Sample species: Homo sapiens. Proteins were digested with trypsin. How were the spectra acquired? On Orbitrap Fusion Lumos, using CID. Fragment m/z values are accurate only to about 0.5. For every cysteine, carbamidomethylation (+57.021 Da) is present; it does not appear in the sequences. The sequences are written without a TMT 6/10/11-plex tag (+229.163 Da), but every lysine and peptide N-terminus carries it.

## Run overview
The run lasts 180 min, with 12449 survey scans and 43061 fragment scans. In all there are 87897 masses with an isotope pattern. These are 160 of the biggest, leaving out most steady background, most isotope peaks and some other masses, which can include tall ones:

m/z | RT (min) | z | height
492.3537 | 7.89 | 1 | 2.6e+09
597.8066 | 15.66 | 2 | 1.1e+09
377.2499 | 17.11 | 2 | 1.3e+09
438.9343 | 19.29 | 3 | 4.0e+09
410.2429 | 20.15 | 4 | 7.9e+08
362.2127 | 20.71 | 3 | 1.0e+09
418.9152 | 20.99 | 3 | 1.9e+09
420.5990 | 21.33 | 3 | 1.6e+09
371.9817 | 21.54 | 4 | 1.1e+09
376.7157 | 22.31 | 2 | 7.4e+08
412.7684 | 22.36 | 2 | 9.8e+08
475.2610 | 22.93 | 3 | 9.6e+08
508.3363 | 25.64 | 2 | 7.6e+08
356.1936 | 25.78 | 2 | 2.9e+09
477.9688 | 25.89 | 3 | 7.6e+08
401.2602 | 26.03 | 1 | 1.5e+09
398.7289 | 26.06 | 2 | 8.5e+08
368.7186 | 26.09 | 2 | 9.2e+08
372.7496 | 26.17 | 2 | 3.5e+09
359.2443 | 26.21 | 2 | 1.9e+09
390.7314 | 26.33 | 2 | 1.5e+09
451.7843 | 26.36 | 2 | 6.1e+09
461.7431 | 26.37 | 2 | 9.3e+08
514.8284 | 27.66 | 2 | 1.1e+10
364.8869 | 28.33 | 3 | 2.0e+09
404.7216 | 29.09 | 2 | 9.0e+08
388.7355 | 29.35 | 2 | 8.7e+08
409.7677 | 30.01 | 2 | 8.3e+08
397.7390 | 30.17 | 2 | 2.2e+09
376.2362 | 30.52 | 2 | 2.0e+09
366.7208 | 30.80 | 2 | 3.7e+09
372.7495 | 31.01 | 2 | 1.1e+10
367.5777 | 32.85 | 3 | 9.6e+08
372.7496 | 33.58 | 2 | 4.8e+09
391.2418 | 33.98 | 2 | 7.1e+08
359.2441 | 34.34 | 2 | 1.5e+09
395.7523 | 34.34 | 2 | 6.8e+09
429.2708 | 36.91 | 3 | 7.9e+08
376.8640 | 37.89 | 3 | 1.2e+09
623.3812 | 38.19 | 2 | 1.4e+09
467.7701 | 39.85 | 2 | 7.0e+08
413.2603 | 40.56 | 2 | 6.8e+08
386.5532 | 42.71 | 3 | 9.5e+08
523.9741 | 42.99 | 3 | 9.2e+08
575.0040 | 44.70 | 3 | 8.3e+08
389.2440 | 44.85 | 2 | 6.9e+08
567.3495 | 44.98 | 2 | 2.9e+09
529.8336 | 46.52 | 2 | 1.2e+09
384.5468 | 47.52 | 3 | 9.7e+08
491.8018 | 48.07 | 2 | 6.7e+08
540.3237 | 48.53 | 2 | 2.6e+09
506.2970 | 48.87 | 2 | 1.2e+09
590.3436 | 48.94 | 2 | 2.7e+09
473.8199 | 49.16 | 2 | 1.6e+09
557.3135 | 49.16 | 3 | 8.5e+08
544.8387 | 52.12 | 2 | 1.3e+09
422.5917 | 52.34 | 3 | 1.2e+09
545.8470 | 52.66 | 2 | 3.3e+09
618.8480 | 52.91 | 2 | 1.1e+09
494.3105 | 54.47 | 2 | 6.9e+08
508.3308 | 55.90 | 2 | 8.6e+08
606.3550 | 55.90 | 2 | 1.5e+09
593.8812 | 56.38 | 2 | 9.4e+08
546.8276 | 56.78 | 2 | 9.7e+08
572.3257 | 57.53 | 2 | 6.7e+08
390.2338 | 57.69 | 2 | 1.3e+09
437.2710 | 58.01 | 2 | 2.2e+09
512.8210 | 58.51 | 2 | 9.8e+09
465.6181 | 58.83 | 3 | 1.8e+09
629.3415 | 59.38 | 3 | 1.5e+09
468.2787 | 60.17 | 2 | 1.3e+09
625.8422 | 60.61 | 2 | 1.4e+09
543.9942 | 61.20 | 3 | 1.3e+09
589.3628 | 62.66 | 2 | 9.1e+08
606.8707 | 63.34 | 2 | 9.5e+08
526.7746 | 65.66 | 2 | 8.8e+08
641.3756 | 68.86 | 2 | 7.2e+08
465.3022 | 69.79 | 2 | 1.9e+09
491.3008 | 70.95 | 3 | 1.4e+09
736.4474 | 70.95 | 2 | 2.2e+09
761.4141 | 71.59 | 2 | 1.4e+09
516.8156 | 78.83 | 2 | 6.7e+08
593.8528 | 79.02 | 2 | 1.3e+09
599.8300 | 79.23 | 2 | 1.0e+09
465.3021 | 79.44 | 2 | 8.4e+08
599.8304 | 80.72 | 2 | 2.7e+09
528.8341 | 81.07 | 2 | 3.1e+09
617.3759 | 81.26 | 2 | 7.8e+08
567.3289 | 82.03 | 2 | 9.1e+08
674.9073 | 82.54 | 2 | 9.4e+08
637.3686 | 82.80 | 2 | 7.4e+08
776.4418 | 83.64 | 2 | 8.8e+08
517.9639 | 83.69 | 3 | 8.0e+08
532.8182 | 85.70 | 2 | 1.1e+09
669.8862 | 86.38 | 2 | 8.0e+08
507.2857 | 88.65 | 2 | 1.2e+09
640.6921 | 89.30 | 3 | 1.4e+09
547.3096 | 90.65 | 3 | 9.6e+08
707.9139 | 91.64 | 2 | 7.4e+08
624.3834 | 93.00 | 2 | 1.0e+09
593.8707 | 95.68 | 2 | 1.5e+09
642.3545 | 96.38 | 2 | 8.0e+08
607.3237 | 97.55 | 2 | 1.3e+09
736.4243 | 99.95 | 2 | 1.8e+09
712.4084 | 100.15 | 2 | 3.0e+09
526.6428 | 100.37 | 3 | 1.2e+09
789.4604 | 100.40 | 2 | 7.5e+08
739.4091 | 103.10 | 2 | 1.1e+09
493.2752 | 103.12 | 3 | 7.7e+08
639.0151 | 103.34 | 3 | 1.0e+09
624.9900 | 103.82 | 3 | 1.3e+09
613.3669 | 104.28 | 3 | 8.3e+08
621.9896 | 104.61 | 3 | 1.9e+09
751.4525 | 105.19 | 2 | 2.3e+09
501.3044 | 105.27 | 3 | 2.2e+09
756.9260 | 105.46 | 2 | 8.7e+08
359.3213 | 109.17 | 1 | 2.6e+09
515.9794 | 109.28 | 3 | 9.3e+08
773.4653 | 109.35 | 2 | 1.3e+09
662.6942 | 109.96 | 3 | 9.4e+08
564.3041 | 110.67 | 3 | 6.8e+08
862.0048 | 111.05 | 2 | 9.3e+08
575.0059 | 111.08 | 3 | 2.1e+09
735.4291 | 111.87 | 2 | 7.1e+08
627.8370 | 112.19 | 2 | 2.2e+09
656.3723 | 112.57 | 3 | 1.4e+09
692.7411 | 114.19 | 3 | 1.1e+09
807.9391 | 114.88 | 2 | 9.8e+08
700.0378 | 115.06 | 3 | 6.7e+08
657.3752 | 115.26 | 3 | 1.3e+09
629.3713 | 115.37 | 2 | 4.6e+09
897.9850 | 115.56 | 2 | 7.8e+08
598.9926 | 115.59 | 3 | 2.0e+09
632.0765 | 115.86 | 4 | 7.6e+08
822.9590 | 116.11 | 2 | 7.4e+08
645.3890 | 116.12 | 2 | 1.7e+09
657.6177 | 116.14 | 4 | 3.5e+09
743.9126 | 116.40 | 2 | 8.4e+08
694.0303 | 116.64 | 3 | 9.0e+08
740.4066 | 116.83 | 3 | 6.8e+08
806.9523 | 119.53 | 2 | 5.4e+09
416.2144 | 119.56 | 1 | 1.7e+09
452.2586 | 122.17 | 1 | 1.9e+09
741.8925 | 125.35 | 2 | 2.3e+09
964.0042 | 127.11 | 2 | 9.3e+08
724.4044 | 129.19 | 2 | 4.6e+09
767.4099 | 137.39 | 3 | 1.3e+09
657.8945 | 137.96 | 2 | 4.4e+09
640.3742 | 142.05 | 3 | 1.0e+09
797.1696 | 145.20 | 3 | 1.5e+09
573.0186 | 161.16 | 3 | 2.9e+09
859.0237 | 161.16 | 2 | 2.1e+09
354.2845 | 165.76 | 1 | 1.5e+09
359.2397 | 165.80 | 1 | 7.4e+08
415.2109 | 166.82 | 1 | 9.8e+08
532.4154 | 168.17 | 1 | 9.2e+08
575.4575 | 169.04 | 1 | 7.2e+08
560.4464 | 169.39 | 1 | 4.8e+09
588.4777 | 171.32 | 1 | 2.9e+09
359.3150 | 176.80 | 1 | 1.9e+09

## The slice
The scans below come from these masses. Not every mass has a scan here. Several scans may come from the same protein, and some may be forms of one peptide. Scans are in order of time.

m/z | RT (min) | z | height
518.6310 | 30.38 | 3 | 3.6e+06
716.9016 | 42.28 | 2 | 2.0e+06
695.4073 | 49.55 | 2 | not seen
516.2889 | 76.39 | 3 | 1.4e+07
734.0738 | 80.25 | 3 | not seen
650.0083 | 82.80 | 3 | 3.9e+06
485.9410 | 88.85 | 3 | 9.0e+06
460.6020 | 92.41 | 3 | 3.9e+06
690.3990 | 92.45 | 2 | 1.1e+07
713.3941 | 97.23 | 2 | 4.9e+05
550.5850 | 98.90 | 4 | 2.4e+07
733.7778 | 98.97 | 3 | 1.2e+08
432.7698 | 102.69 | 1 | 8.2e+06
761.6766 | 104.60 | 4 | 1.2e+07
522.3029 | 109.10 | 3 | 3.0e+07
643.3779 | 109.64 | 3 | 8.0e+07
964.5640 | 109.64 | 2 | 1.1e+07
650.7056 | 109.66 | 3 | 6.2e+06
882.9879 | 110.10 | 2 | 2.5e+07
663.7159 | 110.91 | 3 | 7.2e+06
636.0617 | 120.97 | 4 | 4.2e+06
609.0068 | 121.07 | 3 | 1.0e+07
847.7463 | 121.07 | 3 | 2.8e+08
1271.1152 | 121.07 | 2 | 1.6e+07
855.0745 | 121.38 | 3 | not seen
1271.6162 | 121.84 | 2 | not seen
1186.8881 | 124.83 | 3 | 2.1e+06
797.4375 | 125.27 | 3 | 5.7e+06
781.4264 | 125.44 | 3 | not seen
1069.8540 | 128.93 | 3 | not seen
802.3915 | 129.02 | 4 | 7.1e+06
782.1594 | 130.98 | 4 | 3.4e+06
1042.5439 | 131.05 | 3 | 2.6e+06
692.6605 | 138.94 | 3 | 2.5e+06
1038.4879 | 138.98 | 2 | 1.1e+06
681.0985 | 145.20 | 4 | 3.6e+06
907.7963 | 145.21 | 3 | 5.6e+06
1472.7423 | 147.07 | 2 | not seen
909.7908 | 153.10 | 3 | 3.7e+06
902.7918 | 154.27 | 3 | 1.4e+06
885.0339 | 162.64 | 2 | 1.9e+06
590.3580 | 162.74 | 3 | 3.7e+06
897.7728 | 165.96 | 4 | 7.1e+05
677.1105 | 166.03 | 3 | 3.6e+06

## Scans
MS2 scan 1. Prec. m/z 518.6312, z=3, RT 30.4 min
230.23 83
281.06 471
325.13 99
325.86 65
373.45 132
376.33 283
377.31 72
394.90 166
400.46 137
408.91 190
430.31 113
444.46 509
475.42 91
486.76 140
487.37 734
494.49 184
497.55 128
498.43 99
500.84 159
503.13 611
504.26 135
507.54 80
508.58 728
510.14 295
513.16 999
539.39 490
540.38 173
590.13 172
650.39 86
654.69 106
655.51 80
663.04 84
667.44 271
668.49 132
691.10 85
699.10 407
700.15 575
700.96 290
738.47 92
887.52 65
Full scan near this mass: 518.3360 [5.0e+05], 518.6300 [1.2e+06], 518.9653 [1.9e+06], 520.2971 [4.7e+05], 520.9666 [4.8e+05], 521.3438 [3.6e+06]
Putative peptide: RTGSNAAQYK (prob. 99%)
Source protein: Actin filament-associated protein 1 (AFAP1, Q8N556)
Peak annotations: b5(2+) (373.45), y1 (376.33), y1 isotope (377.31), b6(2+) (408.91), b7(2+) (444.46), b2 (487.37), b8(2+) (508.58), y2 (539.39), y2 isotope (540.38), b9(2+) (590.13), y3-17 (650.39), y3 (667.44), y3 isotope (668.49), y4 (738.47), b7 (887.52)

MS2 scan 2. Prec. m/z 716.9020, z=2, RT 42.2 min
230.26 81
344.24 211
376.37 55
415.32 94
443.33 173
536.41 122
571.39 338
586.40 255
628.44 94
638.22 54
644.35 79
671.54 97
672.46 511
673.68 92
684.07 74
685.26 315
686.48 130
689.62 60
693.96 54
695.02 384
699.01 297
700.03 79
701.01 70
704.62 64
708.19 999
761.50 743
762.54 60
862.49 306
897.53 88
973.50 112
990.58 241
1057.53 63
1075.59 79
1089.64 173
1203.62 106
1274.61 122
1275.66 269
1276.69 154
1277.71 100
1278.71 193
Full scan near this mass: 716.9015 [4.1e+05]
Putative peptide: NVQTPQCK (prob. 99%)
Source protein: Transcription regulator protein BACH1 (BACH1, O14867)
Peak annotations: b1 (344.24), y1 (376.37), a2 (415.32), b2 (443.33), y2 (536.41), b3 (571.39), a4 (644.35), b4 (672.46), precursor-18(2+) (708.19), y4 (761.50), y4 isotope (762.54), y5 (862.49), b6 (897.53), y6-17 (973.50), y6 (990.58), b7 (1057.53), y7 (1089.64)

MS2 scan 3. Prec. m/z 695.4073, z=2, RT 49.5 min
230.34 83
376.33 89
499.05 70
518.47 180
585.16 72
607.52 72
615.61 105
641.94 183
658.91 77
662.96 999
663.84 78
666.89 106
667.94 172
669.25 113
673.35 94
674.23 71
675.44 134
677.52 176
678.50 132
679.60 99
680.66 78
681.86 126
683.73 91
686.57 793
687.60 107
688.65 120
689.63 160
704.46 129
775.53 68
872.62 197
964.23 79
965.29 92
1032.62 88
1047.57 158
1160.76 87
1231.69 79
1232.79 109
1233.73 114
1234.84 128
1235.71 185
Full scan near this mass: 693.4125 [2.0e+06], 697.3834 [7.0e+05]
Putative peptide: LGSQAGEAAK (prob. 99%)
Source protein: Transcription factor HES-1 (HES1, Q14469)
Peak annotations: y1 (376.33), y3 (518.47), b4 (615.61), y5 (704.46), y6 (775.53), b7 (872.62), y9 (1047.57)

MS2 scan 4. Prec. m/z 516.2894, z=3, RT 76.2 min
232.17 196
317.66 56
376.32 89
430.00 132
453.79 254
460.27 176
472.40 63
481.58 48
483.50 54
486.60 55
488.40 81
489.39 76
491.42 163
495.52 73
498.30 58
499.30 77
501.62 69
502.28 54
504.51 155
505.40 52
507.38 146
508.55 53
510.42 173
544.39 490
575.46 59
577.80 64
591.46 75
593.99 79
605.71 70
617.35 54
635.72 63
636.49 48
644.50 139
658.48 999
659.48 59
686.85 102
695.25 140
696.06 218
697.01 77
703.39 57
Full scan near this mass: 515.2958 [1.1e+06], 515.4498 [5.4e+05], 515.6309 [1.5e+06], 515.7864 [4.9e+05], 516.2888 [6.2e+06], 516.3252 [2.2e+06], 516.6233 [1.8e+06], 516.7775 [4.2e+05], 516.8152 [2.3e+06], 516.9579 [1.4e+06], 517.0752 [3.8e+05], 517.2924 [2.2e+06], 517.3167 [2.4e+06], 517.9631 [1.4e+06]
Putative peptide: FTRPLQDVEGR (prob. 99%)
Source protein: Obscurin-like protein 1 (OBSL1, O75147)
Peak annotations: y2 (232.17), y4 (460.27), precursor-18(3+) (510.42), b7(2+) (544.39), y5 (575.46), b8(2+) (593.99), b3-17 (617.35), b9(2+) (658.48), b10(2+) (686.85), y6 (703.39)

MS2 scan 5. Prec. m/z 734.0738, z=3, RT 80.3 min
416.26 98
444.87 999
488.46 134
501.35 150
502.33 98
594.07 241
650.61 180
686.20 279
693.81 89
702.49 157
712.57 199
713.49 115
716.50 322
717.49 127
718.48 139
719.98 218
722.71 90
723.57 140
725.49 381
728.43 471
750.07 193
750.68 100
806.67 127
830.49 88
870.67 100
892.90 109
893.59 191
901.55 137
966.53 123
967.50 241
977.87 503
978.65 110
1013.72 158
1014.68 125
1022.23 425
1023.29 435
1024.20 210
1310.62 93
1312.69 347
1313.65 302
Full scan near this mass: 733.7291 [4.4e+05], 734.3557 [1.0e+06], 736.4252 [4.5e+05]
Putative peptide: ADKDSPNLAQLQQASR (prob. 99%)
Source protein: Huntingtin-interacting protein 1 (HIP1, O00291)
Peak annotations: b2 (416.26), b4(2+) (444.87), b5(2+) (488.46), b7(2+) (594.07), b8(2+) (650.61), b9(2+) (686.20), y6 (702.49), precursor-18(3+) (728.43), b10(2+) (750.07), b11(2+) (806.67), y7 (830.49), b12(2+) or b4-18 (870.67), y14(2+) (892.90), y8 (901.55), b15(2+) (1013.72), y12 (1312.69), y12 isotope (1313.65)

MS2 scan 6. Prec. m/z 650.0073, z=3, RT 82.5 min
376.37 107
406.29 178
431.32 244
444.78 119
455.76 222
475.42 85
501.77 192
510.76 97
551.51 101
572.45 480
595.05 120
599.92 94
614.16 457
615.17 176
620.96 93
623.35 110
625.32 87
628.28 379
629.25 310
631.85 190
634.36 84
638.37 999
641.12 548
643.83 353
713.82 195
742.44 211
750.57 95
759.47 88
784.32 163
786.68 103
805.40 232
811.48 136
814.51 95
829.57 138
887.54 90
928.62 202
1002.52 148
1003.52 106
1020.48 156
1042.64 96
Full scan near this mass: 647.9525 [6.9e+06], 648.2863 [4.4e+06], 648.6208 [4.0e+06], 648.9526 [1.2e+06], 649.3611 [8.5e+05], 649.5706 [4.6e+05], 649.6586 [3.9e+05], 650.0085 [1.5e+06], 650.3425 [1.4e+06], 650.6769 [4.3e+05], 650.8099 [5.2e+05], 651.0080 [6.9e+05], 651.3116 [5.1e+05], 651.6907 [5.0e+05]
Putative peptide: LVNSVSVNTDCVQQR (prob. 99%)
Source protein: NEDD4-binding protein 2 (N4BP2, Q86UW6)
Peak annotations: y3 (431.32), y8(2+) (510.76), b9(2+) (572.45), b10-18(2+) (620.96), b5 (742.44), b12-18(2+) (750.57), b12(2+) (759.47), y6 (805.40), b6-18 (811.48), b13-18(2+) (814.51), b6 (829.57), b14(2+) (887.54), b7 (928.62), y8-18 (1002.52), y8-18 isotope (1003.52), y8 (1020.48), b8 (1042.64)

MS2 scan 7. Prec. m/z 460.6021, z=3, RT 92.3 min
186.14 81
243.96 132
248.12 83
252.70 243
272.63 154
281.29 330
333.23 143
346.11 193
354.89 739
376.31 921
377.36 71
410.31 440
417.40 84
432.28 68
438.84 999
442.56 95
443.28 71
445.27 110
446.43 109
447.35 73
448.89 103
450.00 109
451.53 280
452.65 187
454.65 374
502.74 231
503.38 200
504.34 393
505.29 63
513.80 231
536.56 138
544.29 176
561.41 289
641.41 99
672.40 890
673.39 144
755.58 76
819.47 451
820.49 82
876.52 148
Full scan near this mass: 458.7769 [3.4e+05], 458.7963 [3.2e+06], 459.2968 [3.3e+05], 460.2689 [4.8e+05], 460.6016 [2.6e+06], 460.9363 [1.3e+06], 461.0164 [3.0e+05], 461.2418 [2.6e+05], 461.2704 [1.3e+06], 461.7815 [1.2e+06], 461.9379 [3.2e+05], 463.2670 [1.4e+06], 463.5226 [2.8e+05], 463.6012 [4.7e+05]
Putative peptide: LEAEFGQK (prob. 99%)
Source protein: Selenocysteine lyase (SCLY, Q96I15)
Peak annotations: y2(2+) (252.70), y3(2+) (281.29), y4(2+) (354.89), y1 (376.31), y1 isotope (377.36), b5(2+) (410.31), b6(2+) (438.84), b7(2+) (502.74), y2 (504.34), y2 isotope (505.29), y3-17 (544.29), y3 (561.41), b4 (672.40), b4 isotope (673.39), b5 (819.47), b5 isotope (820.49), b6 (876.52)

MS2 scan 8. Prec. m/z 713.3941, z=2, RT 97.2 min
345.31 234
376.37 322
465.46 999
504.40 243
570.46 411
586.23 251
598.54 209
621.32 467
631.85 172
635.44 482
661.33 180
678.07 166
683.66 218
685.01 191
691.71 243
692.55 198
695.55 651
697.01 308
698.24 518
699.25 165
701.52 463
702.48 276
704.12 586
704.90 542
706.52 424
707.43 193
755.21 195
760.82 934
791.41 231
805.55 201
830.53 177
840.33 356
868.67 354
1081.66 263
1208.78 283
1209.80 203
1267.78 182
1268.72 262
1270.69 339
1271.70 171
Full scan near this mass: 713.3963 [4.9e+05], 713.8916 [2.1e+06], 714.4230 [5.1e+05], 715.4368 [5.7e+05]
Putative peptide: DFEVAMQK (prob. 99%)
Source protein: ATPase family AAA domain-containing protein 2 (ATAD2, Q6PL18)
Peak annotations: b1 (345.31), y1 (376.37), y2 (504.40), b3 (621.32), y3 (635.44), precursor-18(2+) (704.12), y4 (706.52), y4 isotope (707.43), b5 (791.41), y5 (805.55), y7 (1081.66)

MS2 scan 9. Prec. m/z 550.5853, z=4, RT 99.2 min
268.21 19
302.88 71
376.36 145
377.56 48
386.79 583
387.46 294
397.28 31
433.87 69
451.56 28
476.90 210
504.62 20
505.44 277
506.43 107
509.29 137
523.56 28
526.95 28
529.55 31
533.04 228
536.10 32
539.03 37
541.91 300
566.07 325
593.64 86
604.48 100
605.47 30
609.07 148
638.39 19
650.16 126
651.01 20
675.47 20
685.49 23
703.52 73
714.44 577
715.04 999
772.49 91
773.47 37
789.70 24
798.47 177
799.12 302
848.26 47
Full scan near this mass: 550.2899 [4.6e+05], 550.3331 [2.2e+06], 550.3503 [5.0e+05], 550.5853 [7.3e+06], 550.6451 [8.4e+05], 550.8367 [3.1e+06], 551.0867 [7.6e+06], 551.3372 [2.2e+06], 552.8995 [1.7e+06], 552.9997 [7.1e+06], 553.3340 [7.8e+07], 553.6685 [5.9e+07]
Putative peptide: KVIEEQLEPAVEK (prob. 99%)
Source protein: Leucine-rich PPR motif-containing protein, mitochondrial (LRPPRC, P42704)
Peak annotations: y3(2+) (302.88), y1 (376.36), y5(2+) (386.79), y6(2+) (451.56), y2 (505.44), y2 isotope (506.43), b5(2+) (529.55), b6(2+) (593.64), y3 (604.48), y3 isotope (605.47), b7(2+) (650.16), y4 (675.47), b8(2+) (714.44), y5 (772.49), y5 isotope (773.47), b10-18(2+) (789.70), b10(2+) or y12-17(2+) (798.47), b11(2+) (848.26)

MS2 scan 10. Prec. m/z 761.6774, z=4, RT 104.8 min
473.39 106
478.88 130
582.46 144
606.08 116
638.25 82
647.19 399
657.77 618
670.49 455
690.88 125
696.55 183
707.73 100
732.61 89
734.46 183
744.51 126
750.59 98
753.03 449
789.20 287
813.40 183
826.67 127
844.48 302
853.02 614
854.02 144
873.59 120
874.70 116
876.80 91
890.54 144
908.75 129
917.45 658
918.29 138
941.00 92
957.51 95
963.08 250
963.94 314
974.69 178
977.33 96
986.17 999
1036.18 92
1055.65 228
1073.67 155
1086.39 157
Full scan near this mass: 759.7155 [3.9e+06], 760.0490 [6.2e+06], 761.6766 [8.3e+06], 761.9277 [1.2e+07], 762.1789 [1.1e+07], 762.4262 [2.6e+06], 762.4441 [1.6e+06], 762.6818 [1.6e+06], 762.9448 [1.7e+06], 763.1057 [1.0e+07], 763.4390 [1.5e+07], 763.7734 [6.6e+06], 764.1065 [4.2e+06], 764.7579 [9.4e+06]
Putative peptide: SSENILTVHEQANVESLKETK (prob. 99%)
Source protein: Deoxynucleotidyltransferase terminal-interacting protein 2 (DNTTIP2, Q5QJE6)
Peak annotations: y6(2+) (582.46), b9(2+) (606.08), y7(2+) or b4 (647.19), y13(3+) (657.77), b10(2+) (670.49), y8(2+) (696.55), b11(2+) (734.46), y10(2+) (789.20), y11(2+) (853.02), b6 (873.59), b14(2+) (876.80), b20(3+) (890.54), y12(2+) (917.45), b15(2+) (941.00), b7-17 (957.51), y4 (963.94), b7 (974.69), y13(2+) (986.17), b8-18 (1055.65), b8 (1073.67), y15(2+) (1086.39)

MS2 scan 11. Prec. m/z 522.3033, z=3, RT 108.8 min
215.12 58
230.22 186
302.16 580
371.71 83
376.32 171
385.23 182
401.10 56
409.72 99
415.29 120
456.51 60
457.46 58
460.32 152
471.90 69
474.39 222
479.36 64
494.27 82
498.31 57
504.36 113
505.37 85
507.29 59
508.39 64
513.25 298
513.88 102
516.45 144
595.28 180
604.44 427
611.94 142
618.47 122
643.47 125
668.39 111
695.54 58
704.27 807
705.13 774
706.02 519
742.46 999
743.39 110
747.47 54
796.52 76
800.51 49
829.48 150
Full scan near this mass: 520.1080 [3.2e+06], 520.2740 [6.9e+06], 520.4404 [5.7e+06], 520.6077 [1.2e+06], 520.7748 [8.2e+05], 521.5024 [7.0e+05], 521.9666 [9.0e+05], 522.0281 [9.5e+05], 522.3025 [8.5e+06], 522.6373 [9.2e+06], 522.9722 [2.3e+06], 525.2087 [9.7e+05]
Putative peptide: ILNPEEIEK + a sodium ion in place of a proton (+21.982 Da) (site open) (prob. 40%)
Source protein: Proteasome subunit alpha type-7 (PSMA7, O14818), if the peptide is right
Peak annotations: y1 (376.32), y4(2+) (385.23), b2 (456.51), b6(2+) (474.39), y6(2+) (498.31), precursor-18(3+) (516.45), b8(2+) (595.28), y8(2+) (611.94), y3 (618.47), b5 (796.52)

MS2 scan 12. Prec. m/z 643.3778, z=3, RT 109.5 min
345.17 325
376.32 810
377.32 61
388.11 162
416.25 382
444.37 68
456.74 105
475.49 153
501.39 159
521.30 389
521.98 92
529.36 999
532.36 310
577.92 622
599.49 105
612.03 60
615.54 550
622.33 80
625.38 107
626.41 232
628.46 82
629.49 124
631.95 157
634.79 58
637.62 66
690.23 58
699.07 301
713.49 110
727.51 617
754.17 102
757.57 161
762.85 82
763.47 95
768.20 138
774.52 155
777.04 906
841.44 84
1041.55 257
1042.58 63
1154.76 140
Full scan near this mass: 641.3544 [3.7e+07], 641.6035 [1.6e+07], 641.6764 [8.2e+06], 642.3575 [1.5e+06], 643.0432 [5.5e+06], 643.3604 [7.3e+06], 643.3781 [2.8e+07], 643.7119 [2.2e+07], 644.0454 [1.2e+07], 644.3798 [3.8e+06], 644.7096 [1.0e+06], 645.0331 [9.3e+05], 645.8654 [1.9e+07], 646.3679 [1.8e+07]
Putative peptide: QELIQAEIQNGVK (prob. 99%)
Source protein: Aminoacyl tRNA synthase complex-interacting multifunctional protein 1 (AIMP1, Q12904)
Peak annotations: y1 (376.32), y1 isotope (377.32), y6(2+) (444.37), b6(2+) (456.74), y2 (475.49), b7(2+) (521.30), y3 (532.36), b8(2+) (577.92), y9-18(2+) (599.49), y4-18 (628.46), y4-17 (629.49), precursor-18(3+) (637.62), b10(2+) (699.07), b4 (713.49), b11(2+) (727.51), y5-17 (757.57), b12-18(2+) (768.20), y5 (774.52), b12(2+) (777.04), b5 (841.44), b7 (1041.55), b7 isotope (1042.58), b8 (1154.76)

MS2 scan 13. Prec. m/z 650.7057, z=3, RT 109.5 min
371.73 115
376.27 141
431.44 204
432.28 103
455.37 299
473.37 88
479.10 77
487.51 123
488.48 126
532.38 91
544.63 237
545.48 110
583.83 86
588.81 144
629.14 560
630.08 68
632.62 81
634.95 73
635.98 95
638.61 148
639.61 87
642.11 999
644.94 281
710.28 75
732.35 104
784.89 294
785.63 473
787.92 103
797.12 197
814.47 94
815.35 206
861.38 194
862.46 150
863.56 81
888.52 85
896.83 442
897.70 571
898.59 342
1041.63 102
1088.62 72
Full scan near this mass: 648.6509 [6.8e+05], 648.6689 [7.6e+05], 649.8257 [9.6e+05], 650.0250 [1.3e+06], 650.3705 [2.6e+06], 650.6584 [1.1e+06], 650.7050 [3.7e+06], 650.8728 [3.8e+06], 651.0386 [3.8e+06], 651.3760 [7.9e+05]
Putative peptide: no reliable match

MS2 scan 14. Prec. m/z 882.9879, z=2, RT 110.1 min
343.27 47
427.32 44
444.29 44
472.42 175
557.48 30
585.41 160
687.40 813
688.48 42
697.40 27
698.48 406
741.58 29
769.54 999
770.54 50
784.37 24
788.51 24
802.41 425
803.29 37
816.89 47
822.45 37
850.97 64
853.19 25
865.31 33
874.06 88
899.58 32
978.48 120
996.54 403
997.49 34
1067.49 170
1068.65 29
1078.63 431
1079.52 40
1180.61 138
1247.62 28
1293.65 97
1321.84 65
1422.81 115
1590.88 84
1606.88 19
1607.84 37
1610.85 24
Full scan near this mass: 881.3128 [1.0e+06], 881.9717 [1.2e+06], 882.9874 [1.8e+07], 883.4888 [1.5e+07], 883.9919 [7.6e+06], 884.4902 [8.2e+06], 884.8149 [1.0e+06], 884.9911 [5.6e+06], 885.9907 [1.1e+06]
Putative peptide: IEILAPPN[Deamidated]GSVPGDR (prob. 99%)
Source protein: Aminoacyl tRNA synthase complex-interacting multifunctional protein 1 (AIMP1, Q12904)
Peak annotations: b1 (343.27), y4-17 (427.32), b2 (472.42), a3 (557.48), b3 (585.41), y7 (687.40), y7 isotope (688.48), b4 (698.48), a5 (741.58), b5 (769.54), b5 isotope (770.54), y8-18 (784.37), y8 (802.41), y8 isotope (803.29), precursor-18(2+) (874.06), y9 (899.58), y10-18 (978.48), y10 (996.54), y10 isotope (997.49), y11 (1067.49), y11 isotope (1068.65), b8 (1078.63), b8 isotope (1079.52), y12 (1180.61), y13 (1293.65), b11 (1321.84), y14 (1422.81), b14 (1590.88)

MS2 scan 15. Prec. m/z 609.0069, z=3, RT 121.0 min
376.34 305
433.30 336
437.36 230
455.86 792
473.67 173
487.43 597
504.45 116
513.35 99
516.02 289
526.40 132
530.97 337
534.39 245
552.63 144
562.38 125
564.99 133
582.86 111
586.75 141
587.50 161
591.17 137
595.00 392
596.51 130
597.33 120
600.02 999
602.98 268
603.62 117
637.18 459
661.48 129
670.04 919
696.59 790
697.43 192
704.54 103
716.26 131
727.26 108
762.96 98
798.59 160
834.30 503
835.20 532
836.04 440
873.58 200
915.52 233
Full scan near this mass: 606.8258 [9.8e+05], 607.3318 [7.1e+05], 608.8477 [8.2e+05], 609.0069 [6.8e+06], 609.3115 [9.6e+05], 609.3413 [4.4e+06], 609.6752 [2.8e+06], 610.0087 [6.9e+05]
Putative peptide: unassigned

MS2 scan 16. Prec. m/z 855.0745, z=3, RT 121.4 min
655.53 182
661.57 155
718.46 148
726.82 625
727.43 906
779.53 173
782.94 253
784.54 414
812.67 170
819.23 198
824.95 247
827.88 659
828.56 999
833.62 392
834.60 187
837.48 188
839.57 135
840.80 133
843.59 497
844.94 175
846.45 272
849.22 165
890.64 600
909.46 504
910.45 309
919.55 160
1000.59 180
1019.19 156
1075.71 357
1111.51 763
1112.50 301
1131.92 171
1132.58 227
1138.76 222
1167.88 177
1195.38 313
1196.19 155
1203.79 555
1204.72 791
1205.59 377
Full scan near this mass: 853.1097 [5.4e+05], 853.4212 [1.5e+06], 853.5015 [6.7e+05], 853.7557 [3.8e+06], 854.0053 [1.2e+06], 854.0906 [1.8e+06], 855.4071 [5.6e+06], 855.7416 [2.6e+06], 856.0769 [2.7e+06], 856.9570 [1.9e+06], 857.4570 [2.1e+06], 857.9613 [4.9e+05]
Putative peptide: AILQENGCLSDSDMFSQAGLR plus a sodium ion in place of a proton (+21.982 Da), site not determined (prob. 40%)
Source protein: Leucine-rich PPR motif-containing protein, mitochondrial (LRPPRC, P42704), if the peptide is right
Peak annotations: b4 (655.53), b11(2+) (726.82), b5 (784.54), b13(2+) (827.88), y15(2+) (833.62), precursor-18(3+) (849.22), y16(2+) (890.64), y8 (909.46), y8 isotope (910.45), y18(2+) (1019.19), y19(2+) (1075.71), y10 (1111.51), y10 isotope (1112.50), y20(2+) (1131.92), b19(2+) (1138.76), b20(2+) (1195.38)

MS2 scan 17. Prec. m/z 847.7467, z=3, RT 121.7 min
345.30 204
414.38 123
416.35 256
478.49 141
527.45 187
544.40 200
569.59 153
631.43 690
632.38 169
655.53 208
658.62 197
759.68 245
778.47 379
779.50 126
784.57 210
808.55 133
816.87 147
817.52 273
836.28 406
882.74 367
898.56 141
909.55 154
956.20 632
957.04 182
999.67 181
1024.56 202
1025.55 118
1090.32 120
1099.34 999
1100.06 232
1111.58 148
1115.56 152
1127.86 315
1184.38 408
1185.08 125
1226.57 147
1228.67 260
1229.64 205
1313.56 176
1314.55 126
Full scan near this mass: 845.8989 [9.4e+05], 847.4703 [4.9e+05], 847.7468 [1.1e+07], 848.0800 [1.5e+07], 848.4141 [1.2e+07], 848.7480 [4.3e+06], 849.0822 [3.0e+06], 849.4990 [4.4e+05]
Putative peptide: AILQENGCLSDSDMFSQAGLR (prob. 99%)
Source protein: Leucine-rich PPR motif-containing protein, mitochondrial (LRPPRC, P42704)
Peak annotations: y3 (345.30), b2 (414.38), y4 (416.35), b7(2+) (478.49), b3 (527.45), y5 (544.40), y6 (631.43), y6 isotope (632.38), b4 (655.53), b10(2+) (658.62), b12(2+) (759.68), y7 (778.47), y7 isotope (779.50), b5 (784.57), b13(2+) (816.87), b14(2+) (882.74), b6 (898.56), y8 (909.55), b15(2+) (956.20), b16(2+) (999.67), y9 (1024.56), y9 isotope (1025.55), b18(2+) (1099.34), y10 (1111.58), b8 (1115.56), b19(2+) (1127.86), b20(2+) (1184.38), y11 (1226.57), b9 (1228.67), b9 isotope (1229.64), y12 (1313.56), y12 isotope (1314.55)

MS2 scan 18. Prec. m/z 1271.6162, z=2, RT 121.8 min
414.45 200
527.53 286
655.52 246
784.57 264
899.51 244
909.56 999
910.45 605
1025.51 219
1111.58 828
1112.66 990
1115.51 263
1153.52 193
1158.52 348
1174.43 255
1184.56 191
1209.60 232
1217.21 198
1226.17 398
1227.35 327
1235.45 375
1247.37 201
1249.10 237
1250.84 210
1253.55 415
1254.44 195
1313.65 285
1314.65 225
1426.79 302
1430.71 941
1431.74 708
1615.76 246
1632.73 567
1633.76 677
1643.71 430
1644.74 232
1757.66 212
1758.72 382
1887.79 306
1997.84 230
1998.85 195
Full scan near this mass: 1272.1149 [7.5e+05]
Against scan 17, this peptide measures about 1.00 Da heavier. Shared peaks include that scan's b2, b3, b4, b5, y8, y10 and y12.
Putative peptide: AILQEN[Deamidated]GCLSDSDMFSQAGLR (prob. 60%) / AILQENGCLSDSDMFSQAGLR selected as M+1 (prob. 25%)
Source protein: Leucine-rich PPR motif-containing protein, mitochondrial (LRPPRC, P42704)
Peak annotations for the first candidate: b2 (414.45), b3 (527.53), b4 (655.52), b5 (784.57), b6 (899.51), y8 (909.56), y8 isotope (910.45), y10 (1111.58), y20-18(2+) (1112.66), y11-17 (1209.60), y12 (1313.65), y12 isotope (1314.65), y13 (1426.79), b13-18 (1615.76), b13 (1633.76), y15 (1643.71), y15 isotope (1644.74), y16 (1758.72), y17 (1887.79), y18-18 (1997.84)

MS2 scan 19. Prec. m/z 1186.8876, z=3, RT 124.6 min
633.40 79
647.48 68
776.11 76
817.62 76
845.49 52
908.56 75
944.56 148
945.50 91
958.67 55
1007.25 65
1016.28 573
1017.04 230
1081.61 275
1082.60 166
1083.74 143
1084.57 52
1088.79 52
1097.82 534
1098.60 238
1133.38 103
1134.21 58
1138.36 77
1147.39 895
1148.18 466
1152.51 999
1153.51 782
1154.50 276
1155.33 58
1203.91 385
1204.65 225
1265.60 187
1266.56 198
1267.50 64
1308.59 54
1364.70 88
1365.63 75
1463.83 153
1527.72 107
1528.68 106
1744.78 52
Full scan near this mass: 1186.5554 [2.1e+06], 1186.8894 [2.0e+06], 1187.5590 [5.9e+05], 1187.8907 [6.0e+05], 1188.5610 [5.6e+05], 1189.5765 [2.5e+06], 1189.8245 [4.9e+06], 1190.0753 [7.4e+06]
Putative peptide: GMQELGVHPDQETYTDYVIPCFDSVNSAR selected as M+1 (prob. 65%) / GMQELGVHPDQ[Deamidated]ETYTDYVIPCFDSVNSAR (prob. 20%)
Source protein: Leucine-rich PPR motif-containing protein, mitochondrial (LRPPRC, P42704)
Peak annotations for the first candidate: y6 (633.40), b12(2+) (776.11), b6 (845.49), b7 (944.56), b7 isotope (945.50), b15(2+) (958.67), b16(2+) (1016.28), b8 (1081.61), b8 isotope (1082.60), b17(2+) (1097.82), y19(2+) (1133.38), b18(2+) (1147.39), y10 (1152.51), y10 isotope (1153.51), b19(2+) (1203.91), y11 (1265.60), y12 (1364.70), y12 isotope (1365.63), y13 (1527.72), y13 isotope (1528.68)

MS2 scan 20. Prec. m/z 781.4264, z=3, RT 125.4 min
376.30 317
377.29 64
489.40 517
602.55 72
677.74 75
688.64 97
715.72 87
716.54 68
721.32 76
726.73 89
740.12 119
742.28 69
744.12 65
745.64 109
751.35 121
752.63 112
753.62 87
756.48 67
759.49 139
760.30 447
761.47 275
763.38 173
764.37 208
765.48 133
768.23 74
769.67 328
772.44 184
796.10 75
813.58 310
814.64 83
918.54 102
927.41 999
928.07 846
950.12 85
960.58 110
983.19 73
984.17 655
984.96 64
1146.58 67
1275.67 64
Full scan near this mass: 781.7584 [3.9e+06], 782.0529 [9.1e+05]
Putative peptide: EQNIVFN[Deamidated]AETYSNLIK (prob. 85%) / EQN[Deamidated]IVFNAETYSNLIK (prob. 5%)
Source protein: Leucine-rich PPR motif-containing protein, mitochondrial (LRPPRC, P42704)
Peak annotations for the first candidate: y1 (376.30), y1 isotope (377.29), y2 (489.40), y3 (602.55), b10(2+) (688.64), y11-18(2+) (756.48), b5 (813.58), b5 isotope (814.64), b14-18(2+) (918.54), b14(2+) (927.41), b6 (960.58), b15(2+) (984.17), b8 (1146.58), b9 (1275.67)

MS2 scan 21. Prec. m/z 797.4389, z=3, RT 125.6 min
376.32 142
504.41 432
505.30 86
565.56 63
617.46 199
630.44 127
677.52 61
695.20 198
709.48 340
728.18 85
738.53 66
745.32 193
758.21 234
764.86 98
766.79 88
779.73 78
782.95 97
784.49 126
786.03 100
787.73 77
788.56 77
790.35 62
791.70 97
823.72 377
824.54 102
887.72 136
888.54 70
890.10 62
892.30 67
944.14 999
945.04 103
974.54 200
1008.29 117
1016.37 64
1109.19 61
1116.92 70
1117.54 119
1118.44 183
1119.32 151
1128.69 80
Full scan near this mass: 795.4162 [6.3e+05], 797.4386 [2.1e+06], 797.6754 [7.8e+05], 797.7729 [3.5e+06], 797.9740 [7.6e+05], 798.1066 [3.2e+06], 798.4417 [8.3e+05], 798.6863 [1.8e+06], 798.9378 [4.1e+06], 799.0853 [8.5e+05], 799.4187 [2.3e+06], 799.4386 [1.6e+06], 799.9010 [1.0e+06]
Putative peptide: EQLSAQELMESGLQIQK (prob. 90%)
Source protein: TP53-binding protein 1 (TP53BP1, Q12888)
Peak annotations: y1 (376.32), y2 (504.41), y2 isotope (505.30), y3 (617.46), b9(2+) (630.44), b10(2+) (695.20), b11(2+) (738.53), b12(2+) (766.79), precursor-18(3+) (791.70), b13(2+) (823.72), b14(2+) (887.72), b15(2+) (944.14), b16(2+) (1008.29), b8 (1128.69)

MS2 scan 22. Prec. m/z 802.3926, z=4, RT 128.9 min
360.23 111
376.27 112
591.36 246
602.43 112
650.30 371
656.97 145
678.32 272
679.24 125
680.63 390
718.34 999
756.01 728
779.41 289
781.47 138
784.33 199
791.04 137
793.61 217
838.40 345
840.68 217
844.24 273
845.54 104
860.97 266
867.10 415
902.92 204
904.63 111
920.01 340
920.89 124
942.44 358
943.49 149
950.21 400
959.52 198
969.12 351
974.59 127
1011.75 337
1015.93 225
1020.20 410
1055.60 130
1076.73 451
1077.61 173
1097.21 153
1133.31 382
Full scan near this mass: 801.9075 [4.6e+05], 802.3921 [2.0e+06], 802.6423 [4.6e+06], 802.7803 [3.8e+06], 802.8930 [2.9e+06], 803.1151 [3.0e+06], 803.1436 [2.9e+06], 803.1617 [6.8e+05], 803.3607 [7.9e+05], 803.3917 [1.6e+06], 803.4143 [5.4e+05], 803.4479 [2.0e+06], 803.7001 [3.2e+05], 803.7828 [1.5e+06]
Putative peptide: HDDRLNEESGALLQCALLYTSCAGQR (prob. 99%)
Source protein: Protein transport protein Sec24C (SEC24C, P53992)
Peak annotations: y3 (360.23), y5 (591.36), b15(3+) (656.97), y6 (678.32), y6 isotope (679.24), b16(3+) (680.63), b17(3+) (718.34), b18(3+) (756.01), y7 (779.41), b13(2+) (840.68), b14(2+) (904.63), y8 (942.44), y8 isotope (943.49), b23(3+) (950.21), b24(3+) (969.12), b16(2+) (1020.20), y9 (1055.60), b17(2+) (1076.73), b18(2+) (1133.31)

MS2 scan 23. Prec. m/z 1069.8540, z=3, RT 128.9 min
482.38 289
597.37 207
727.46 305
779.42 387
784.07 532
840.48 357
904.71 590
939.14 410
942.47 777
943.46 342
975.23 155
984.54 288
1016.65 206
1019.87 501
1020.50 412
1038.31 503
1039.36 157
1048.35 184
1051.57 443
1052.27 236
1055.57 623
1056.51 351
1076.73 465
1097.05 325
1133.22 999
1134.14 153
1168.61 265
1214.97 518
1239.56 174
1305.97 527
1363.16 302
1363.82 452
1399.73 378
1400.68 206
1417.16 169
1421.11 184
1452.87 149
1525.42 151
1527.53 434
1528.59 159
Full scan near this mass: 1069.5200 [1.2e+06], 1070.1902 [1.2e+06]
Putative peptide: HDDRLNEESGALLQCALLYTSCAGQR selected as M+1 (prob. 95%)
Source protein: Protein transport protein Sec24C (SEC24C, P53992)
Peak annotations: b2 (482.38), b3 (597.37), b11(2+) (727.46), y7 (779.42), b12(2+) (784.07), b13(2+) (840.48), b14(2+) (904.71), y8 (942.47), y8 isotope (943.46), b15(2+) (984.54), b16(2+) (1019.87), y9 (1055.57), y9 isotope (1056.51), b17(2+) (1076.73), b18(2+) (1133.22), y10 (1168.61), b19(2+) (1214.97), y11 (1239.56), y23(2+) (1305.97), y24(2+) (1363.16), y12 (1399.73), y12 isotope (1400.68), y25(2+) (1421.11), b24(2+) (1452.87)

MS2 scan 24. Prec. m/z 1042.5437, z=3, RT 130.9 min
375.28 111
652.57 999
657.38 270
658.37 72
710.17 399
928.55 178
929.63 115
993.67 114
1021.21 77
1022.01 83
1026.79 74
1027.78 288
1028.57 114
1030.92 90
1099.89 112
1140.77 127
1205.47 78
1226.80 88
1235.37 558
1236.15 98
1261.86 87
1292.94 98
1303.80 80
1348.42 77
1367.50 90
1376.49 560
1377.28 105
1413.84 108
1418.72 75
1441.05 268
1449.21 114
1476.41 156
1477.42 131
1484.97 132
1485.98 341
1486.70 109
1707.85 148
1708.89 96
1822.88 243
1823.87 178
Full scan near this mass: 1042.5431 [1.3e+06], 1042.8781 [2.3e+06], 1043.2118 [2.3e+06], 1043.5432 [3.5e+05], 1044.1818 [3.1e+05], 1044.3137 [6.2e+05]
Putative peptide: AIQDGTIVLMGTYDDGATKLNDEAR (prob. 99%)
Source protein: Protein FAM3C (FAM3C, Q92520)
Peak annotations: y3 (375.28), y10(2+) (652.57), b4 (657.38), b4 isotope (658.37), y11(2+) (710.17), b7 (928.55), b7 isotope (929.63), y16(2+) (993.67), b18(2+) (1026.79), b8 (1027.78), y18(2+) (1099.89), b9 (1140.77), b19(2+) (1205.47), y21(2+) (1235.37), b20(2+) (1261.86), y22(2+) (1292.94), y10 (1303.80), b22-18(2+) (1367.50), b22(2+) (1376.49), y11 (1418.72), b23(2+) (1441.05), b24(2+) (1476.41), b14 (1707.85), b14 isotope (1708.89), b15 (1822.88), b15 isotope (1823.87)

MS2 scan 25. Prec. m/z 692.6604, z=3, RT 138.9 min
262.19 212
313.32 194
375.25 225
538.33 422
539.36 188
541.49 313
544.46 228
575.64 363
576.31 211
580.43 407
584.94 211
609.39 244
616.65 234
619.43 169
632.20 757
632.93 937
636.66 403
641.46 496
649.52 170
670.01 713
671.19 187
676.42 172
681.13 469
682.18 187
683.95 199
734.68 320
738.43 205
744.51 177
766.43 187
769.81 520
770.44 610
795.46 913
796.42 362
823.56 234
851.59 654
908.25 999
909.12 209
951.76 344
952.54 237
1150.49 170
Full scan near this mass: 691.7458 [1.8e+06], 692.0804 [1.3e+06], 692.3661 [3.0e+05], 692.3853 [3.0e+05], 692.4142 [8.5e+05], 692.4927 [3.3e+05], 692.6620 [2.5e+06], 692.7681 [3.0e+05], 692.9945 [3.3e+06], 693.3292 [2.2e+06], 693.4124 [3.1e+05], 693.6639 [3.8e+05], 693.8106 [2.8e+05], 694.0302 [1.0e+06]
Putative peptide: DFNCWESLGEAYLSR (prob. 99%)
Source protein: Superkiller complex protein 3 (SKIC3, Q6PGP7)
Peak annotations: y2 (262.19), y3 (375.25), y4 (538.33), y4 isotope (539.36), b7(2+) (584.94), y5 (609.39), b8(2+) (641.46), b9(2+) (670.01), b10(2+) (734.68), y6 (738.43), b4 (766.43), b11(2+) (769.81), y7 (795.46), y7 isotope (796.42), b12(2+) (851.59), b13(2+) (908.25), b14(2+) (951.76), b7-18 (1150.49)

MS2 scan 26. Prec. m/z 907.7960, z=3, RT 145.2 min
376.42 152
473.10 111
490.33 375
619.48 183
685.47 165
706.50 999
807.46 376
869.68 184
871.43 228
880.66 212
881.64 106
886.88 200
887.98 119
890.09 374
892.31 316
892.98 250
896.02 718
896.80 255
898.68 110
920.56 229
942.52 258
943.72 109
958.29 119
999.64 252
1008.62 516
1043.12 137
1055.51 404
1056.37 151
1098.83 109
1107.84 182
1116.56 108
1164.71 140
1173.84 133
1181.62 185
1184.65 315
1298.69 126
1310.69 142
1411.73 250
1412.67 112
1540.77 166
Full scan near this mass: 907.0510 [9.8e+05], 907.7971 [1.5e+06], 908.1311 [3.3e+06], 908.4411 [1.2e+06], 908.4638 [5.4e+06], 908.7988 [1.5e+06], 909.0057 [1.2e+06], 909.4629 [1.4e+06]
Putative peptide: NNNIDAAIENIENM[Oxidation]LTSENK (prob. 99%)
Source protein: Leucine-rich PPR motif-containing protein, mitochondrial (LRPPRC, P42704)
Peak annotations: y1 (376.42), y2 (490.33), y3 (619.48), b4 (685.47), y4 or b11(2+) (706.50), y5 (807.46), b6 (871.43), b14-18(2+) (892.31), y6 (920.56), b7 (942.52), b15(2+) (958.29), b16-18(2+) (999.64), b16(2+) (1008.62), b17-18(2+) (1043.12), b8 (1055.51), b8 isotope (1056.37), b18-18(2+) (1107.84), b18(2+) (1116.56), b19-18(2+) (1164.71), b19(2+) (1173.84), y8 (1181.62), b9 (1184.65), b10 (1298.69), y9 (1310.69), b11 (1411.73), b11 isotope (1412.67), b12 (1540.77)

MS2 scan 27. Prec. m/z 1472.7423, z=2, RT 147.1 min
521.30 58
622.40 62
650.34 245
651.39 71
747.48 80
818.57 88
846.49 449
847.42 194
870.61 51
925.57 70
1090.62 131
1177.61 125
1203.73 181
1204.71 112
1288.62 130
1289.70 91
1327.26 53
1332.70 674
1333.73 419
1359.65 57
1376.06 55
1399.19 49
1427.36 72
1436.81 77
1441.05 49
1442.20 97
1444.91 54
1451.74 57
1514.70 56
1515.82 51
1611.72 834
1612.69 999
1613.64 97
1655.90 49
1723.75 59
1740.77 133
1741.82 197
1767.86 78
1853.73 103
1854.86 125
Putative peptide: YAGEPVPFIEPPESFEFYAQQLR selected as M+1 (prob. 90%)
Source protein: Leucine-rich PPR motif-containing protein, mitochondrial (LRPPRC, P42704)
Peak annotations: b3 (521.30), a4 (622.40), b4 (650.34), b4 isotope (651.39), b5 (747.48), a6 (818.57), b6 (846.49), b6 isotope (847.42), b8 (1090.62), b9 (1203.73), b9 isotope (1204.71), y10 (1288.62), y10 isotope (1289.70), b10 (1332.70), b10 isotope (1333.73), y12 (1514.70), y12 isotope (1515.82), y13 (1611.72), y13 isotope (1612.69), b13 (1655.90), y14-17 (1723.75), y14 (1740.77), y15 (1853.73), y15 isotope (1854.86)

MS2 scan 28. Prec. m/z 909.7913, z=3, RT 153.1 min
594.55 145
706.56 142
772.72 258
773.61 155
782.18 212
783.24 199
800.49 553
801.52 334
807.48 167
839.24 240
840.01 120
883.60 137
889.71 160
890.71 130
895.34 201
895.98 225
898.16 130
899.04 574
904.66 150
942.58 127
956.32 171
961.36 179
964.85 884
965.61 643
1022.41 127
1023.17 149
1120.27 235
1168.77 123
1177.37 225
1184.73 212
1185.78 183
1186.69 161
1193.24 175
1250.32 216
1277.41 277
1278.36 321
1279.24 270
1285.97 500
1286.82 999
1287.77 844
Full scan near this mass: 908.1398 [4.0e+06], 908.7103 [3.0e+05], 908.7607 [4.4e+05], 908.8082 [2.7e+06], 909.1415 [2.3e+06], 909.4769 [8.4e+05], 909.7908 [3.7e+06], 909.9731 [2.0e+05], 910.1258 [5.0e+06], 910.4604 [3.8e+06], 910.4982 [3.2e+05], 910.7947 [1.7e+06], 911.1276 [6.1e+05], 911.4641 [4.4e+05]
Putative peptide: NNNIDAAIENIENMLTSENK plus a sodium ion in place of a proton (+21.982 Da), site not determined (prob. 40%)
Source protein: Leucine-rich PPR motif-containing protein, mitochondrial (LRPPRC, P42704), if the peptide is right
Peak annotations: b12(2+) (782.18), b5 (800.49), b5 isotope (801.52), y5 (807.48), b13(2+) (839.24), b14(2+) (904.66), b7 (942.58), b15(2+) (961.36), y15(2+) (964.85), y16(2+) (1022.41), b9 (1184.73), b9 isotope (1185.78)

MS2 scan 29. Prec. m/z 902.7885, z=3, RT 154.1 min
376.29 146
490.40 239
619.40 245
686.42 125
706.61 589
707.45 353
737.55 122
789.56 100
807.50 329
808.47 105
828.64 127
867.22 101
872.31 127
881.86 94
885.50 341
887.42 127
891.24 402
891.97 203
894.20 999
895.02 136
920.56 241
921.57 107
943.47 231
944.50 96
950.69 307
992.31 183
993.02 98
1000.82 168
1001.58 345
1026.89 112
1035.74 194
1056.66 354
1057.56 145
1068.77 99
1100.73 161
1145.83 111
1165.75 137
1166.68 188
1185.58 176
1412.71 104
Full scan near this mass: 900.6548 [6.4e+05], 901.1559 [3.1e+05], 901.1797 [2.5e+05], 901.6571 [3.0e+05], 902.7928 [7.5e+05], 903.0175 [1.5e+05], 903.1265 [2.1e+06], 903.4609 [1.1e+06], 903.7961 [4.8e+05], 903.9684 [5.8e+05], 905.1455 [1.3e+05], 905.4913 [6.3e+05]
Putative peptide: N[Deamidated]NNIDAAIENIENMLTSENK (prob. 45%) / NN[Deamidated]NIDAAIENIENMLTSENK (prob. 25%) / NNN[Deamidated]IDAAIENIENMLTSENK (prob. 25%)
Source protein: Leucine-rich PPR motif-containing protein, mitochondrial (LRPPRC, P42704)
Peak annotations for the first candidate: y1 (376.29), y2 (490.40), y3 (619.40), b4 (686.42), y4 or b11(2+) (706.61), y5-18 (789.56), y5 (807.50), y5 isotope (808.47), b13(2+) (828.64), b14(2+) (894.20), y6 (920.56), y6 isotope (921.57), b7 (943.47), b7 isotope (944.50), b15(2+) (950.69), b16-18(2+) (992.31), b17-18(2+) (1035.74), b8 (1056.66), b8 isotope (1057.56), y8 (1165.75), b9 (1185.58), b11 (1412.71)

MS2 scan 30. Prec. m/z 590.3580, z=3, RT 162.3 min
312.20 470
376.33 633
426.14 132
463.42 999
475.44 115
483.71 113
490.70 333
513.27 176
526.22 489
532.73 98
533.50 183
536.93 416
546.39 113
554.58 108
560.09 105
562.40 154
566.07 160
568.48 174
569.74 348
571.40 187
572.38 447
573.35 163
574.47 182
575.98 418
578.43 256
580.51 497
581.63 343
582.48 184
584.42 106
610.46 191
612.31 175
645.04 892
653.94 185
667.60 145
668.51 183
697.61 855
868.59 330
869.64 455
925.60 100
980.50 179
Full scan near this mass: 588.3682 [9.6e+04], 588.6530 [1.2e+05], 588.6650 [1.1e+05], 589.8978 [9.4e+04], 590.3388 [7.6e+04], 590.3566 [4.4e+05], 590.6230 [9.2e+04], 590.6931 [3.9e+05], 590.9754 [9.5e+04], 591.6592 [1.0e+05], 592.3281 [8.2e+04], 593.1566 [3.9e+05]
Putative peptide: DLLQIIFSFSK (prob. 99%)
Source protein: Leucine-rich PPR motif-containing protein, mitochondrial (LRPPRC, P42704)
Peak annotations: y1 (376.33), y2 (463.42), b7(2+) (536.93), b3 (571.40), b8(2+) (580.51), precursor-18(3+) (584.42), y3 (610.46), b9-18(2+) (645.04), b9(2+) (653.94), b10(2+) or y4 (697.61), b6 (925.60)

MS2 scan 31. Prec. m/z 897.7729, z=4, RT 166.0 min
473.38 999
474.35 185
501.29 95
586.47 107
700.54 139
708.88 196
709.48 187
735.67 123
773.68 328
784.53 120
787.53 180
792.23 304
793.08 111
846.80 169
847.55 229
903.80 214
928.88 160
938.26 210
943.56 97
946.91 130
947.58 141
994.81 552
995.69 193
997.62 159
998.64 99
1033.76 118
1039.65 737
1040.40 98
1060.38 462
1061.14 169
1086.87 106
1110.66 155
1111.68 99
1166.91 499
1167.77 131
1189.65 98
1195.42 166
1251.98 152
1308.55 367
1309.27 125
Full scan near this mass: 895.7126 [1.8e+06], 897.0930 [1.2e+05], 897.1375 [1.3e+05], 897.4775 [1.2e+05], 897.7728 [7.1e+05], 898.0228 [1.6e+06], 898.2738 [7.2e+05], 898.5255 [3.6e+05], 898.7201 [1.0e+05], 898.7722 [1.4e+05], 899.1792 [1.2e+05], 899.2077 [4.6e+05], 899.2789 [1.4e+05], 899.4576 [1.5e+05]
Putative peptide: IEGLTAEFVNLEFLSLINVGLISVSNLPK (prob. 90%)
Source protein: Acidic leucine-rich nuclear phosphoprotein 32 family member B (ANP32B, Q92688)
Peak annotations: y2 (473.38), y2 isotope (474.35), a3 (501.29), y3 (586.47), y4 (700.54), y12(2+) (735.67), b12(2+) (773.68), y5 (787.53), y13(2+) (792.23), b14(2+) (903.80), b15-18(2+) (938.26), b7 (943.56), b15(2+) (946.91), b16-18(2+) (994.81), b17(2+) (1060.38), y18(2+) or y8 (1086.87), b19(2+) (1166.91), b9 (1189.65), b20(2+) (1195.42), b21(2+) (1251.98), b22(2+) (1308.55)

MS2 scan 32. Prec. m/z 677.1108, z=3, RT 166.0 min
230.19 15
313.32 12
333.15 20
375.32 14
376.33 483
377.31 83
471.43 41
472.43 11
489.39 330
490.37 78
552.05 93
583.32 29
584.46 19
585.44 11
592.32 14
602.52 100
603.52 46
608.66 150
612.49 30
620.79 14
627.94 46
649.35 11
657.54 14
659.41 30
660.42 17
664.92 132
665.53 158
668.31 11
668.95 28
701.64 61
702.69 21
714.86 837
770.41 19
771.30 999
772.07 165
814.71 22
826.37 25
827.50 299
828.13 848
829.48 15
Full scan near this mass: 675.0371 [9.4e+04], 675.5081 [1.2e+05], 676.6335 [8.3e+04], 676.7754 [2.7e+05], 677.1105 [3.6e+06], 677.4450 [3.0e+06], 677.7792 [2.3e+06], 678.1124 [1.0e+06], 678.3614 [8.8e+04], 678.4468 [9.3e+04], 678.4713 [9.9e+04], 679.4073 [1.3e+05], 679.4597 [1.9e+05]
Putative peptide: FSNLVLQALLVLLK (prob. 99%)
Source protein: Vesicle-fusing ATPase (NSF, P46459)
Peak annotations: y1 (376.33), y2-18 (471.43), y2-18 isotope (472.43), y2 (489.39), y2 isotope (490.37), b8(2+) (552.05), y3 (602.52), y3 isotope (603.52), b9(2+) (608.66), b10(2+) (664.92), y4 (701.64), y4 isotope (702.69), b11(2+) (714.86), b12(2+) (771.30), y5 (814.71), b13(2+) or y13(2+) (827.50)

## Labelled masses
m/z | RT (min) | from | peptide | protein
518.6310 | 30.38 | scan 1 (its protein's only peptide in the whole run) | RTGSNAAQYK | AFAP1 (rests on one peptide)
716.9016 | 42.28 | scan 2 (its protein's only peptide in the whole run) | NVQTPQCK | BACH1 (rests on one peptide)
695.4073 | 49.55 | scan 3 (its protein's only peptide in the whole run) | LGSQAGEAAK | HES1 (rests on one peptide)
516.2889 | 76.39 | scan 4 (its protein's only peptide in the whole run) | FTRPLQDVEGR | OBSL1 (rests on one peptide)
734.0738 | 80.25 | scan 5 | ADKDSPNLAQLQQASR | HIP1
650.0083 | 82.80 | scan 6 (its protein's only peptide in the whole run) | LVNSVSVNTDCVQQR | N4BP2 (rests on one peptide)
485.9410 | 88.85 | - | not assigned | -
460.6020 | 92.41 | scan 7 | LEAEFGQK | SCLY
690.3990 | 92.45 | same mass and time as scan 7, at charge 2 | LEAEFGQK | SCLY
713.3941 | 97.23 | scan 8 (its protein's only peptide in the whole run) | DFEVAMQK | ATAD2 (rests on one peptide)
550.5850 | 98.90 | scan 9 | KVIEEQLEPAVEK | LRPPRC
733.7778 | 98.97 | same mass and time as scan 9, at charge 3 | KVIEEQLEPAVEK | LRPPRC
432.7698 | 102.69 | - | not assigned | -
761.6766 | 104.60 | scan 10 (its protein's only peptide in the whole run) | SSENILTVHEQANVESLKETK | DNTTIP2 (rests on one peptide)
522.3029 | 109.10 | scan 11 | ILNPEEIEK plus a sodium ion in place of a proton (+21.982 Da), site not determined (only a guess) | PSMA7, if the peptide is right
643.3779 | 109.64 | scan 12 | QELIQAEIQNGVK | AIMP1
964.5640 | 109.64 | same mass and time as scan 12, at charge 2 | QELIQAEIQNGVK | AIMP1
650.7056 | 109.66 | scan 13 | not assigned | -
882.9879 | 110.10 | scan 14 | IEILAPPN[Deamidated]GSVPGDR | AIMP1
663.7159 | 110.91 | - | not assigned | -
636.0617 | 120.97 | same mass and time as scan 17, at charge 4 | AILQENGCLSDSDMFSQAGLR | LRPPRC
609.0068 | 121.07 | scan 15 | not assigned | -
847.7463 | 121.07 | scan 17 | AILQENGCLSDSDMFSQAGLR | LRPPRC
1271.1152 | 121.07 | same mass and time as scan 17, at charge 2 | AILQENGCLSDSDMFSQAGLR | LRPPRC
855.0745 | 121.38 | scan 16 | AILQENGCLSDSDMFSQAGLR plus a sodium ion in place of a proton (+21.982 Da), site not determined (only a guess) | LRPPRC, if the peptide is right
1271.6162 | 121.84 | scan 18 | AILQEN[Deamidated]GCLSDSDMFSQAGLR (uncertain) | LRPPRC
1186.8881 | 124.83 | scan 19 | GMQELGVHPDQETYTDYVIPCFDSVNSAR selected as M+1 (uncertain) | LRPPRC
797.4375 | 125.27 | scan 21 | EQLSAQELMESGLQIQK | TP53BP1
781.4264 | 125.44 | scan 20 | EQNIVFN[Deamidated]AETYSNLIK (site uncertain) | LRPPRC
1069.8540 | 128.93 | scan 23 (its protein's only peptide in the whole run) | HDDRLNEESGALLQCALLYTSCAGQR selected as M+1 | SEC24C (rests on one peptide)
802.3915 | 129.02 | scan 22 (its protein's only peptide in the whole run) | HDDRLNEESGALLQCALLYTSCAGQR | SEC24C (rests on one peptide)
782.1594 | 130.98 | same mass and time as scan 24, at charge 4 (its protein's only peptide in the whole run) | AIQDGTIVLMGTYDDGATKLNDEAR | FAM3C (rests on one peptide)
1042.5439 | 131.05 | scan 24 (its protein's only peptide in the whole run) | AIQDGTIVLMGTYDDGATKLNDEAR | FAM3C (rests on one peptide)
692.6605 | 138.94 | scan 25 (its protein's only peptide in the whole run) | DFNCWESLGEAYLSR | SKIC3 (rests on one peptide)
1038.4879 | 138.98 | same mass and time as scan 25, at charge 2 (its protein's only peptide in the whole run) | DFNCWESLGEAYLSR | SKIC3 (rests on one peptide)
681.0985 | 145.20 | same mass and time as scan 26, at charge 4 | NNNIDAAIENIENM[Oxidation]LTSENK | LRPPRC
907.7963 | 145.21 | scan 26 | NNNIDAAIENIENM[Oxidation]LTSENK | LRPPRC
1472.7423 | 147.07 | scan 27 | YAGEPVPFIEPPESFEFYAQQLR selected as M+1 | LRPPRC
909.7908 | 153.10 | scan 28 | NNNIDAAIENIENMLTSENK + a sodium ion in place of a proton (+21.982 Da) (site open) (only a guess) | LRPPRC, if the peptide is right
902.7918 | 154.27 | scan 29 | N[Deamidated]NNIDAAIENIENMLTSENK (site uncertain) | LRPPRC
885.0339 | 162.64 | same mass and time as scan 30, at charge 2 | DLLQIIFSFSK | LRPPRC
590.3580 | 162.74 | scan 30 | DLLQIIFSFSK | LRPPRC
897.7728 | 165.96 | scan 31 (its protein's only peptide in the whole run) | IEGLTAEFVNLEFLSLINVGLISVSNLPK | ANP32B (rests on one peptide)
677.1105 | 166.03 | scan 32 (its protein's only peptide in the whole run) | FSNLVLQALLVLLK | NSF (rests on one peptide)

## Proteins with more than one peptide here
- Scans 9, 17, 18, 19, 20, 26, 27, 29 and 30: 7 peptides of Leucine-rich PPR motif-containing protein, mitochondrial (LRPPRC, P42704). These scans cover residues 304-314, 464-513, 1060-1075, 1190-1209, 1224-1236 and 1365-1387 of its 1394 residues. Scans 16 and 28 may belong here too.
- Scans 12 and 14: 2 peptides of Aminoacyl tRNA synthase complex-interacting multifunctional protein 1 (AIMP1, Q12904). These scans cover residues 64-76 and 236-250 of its 312 residues.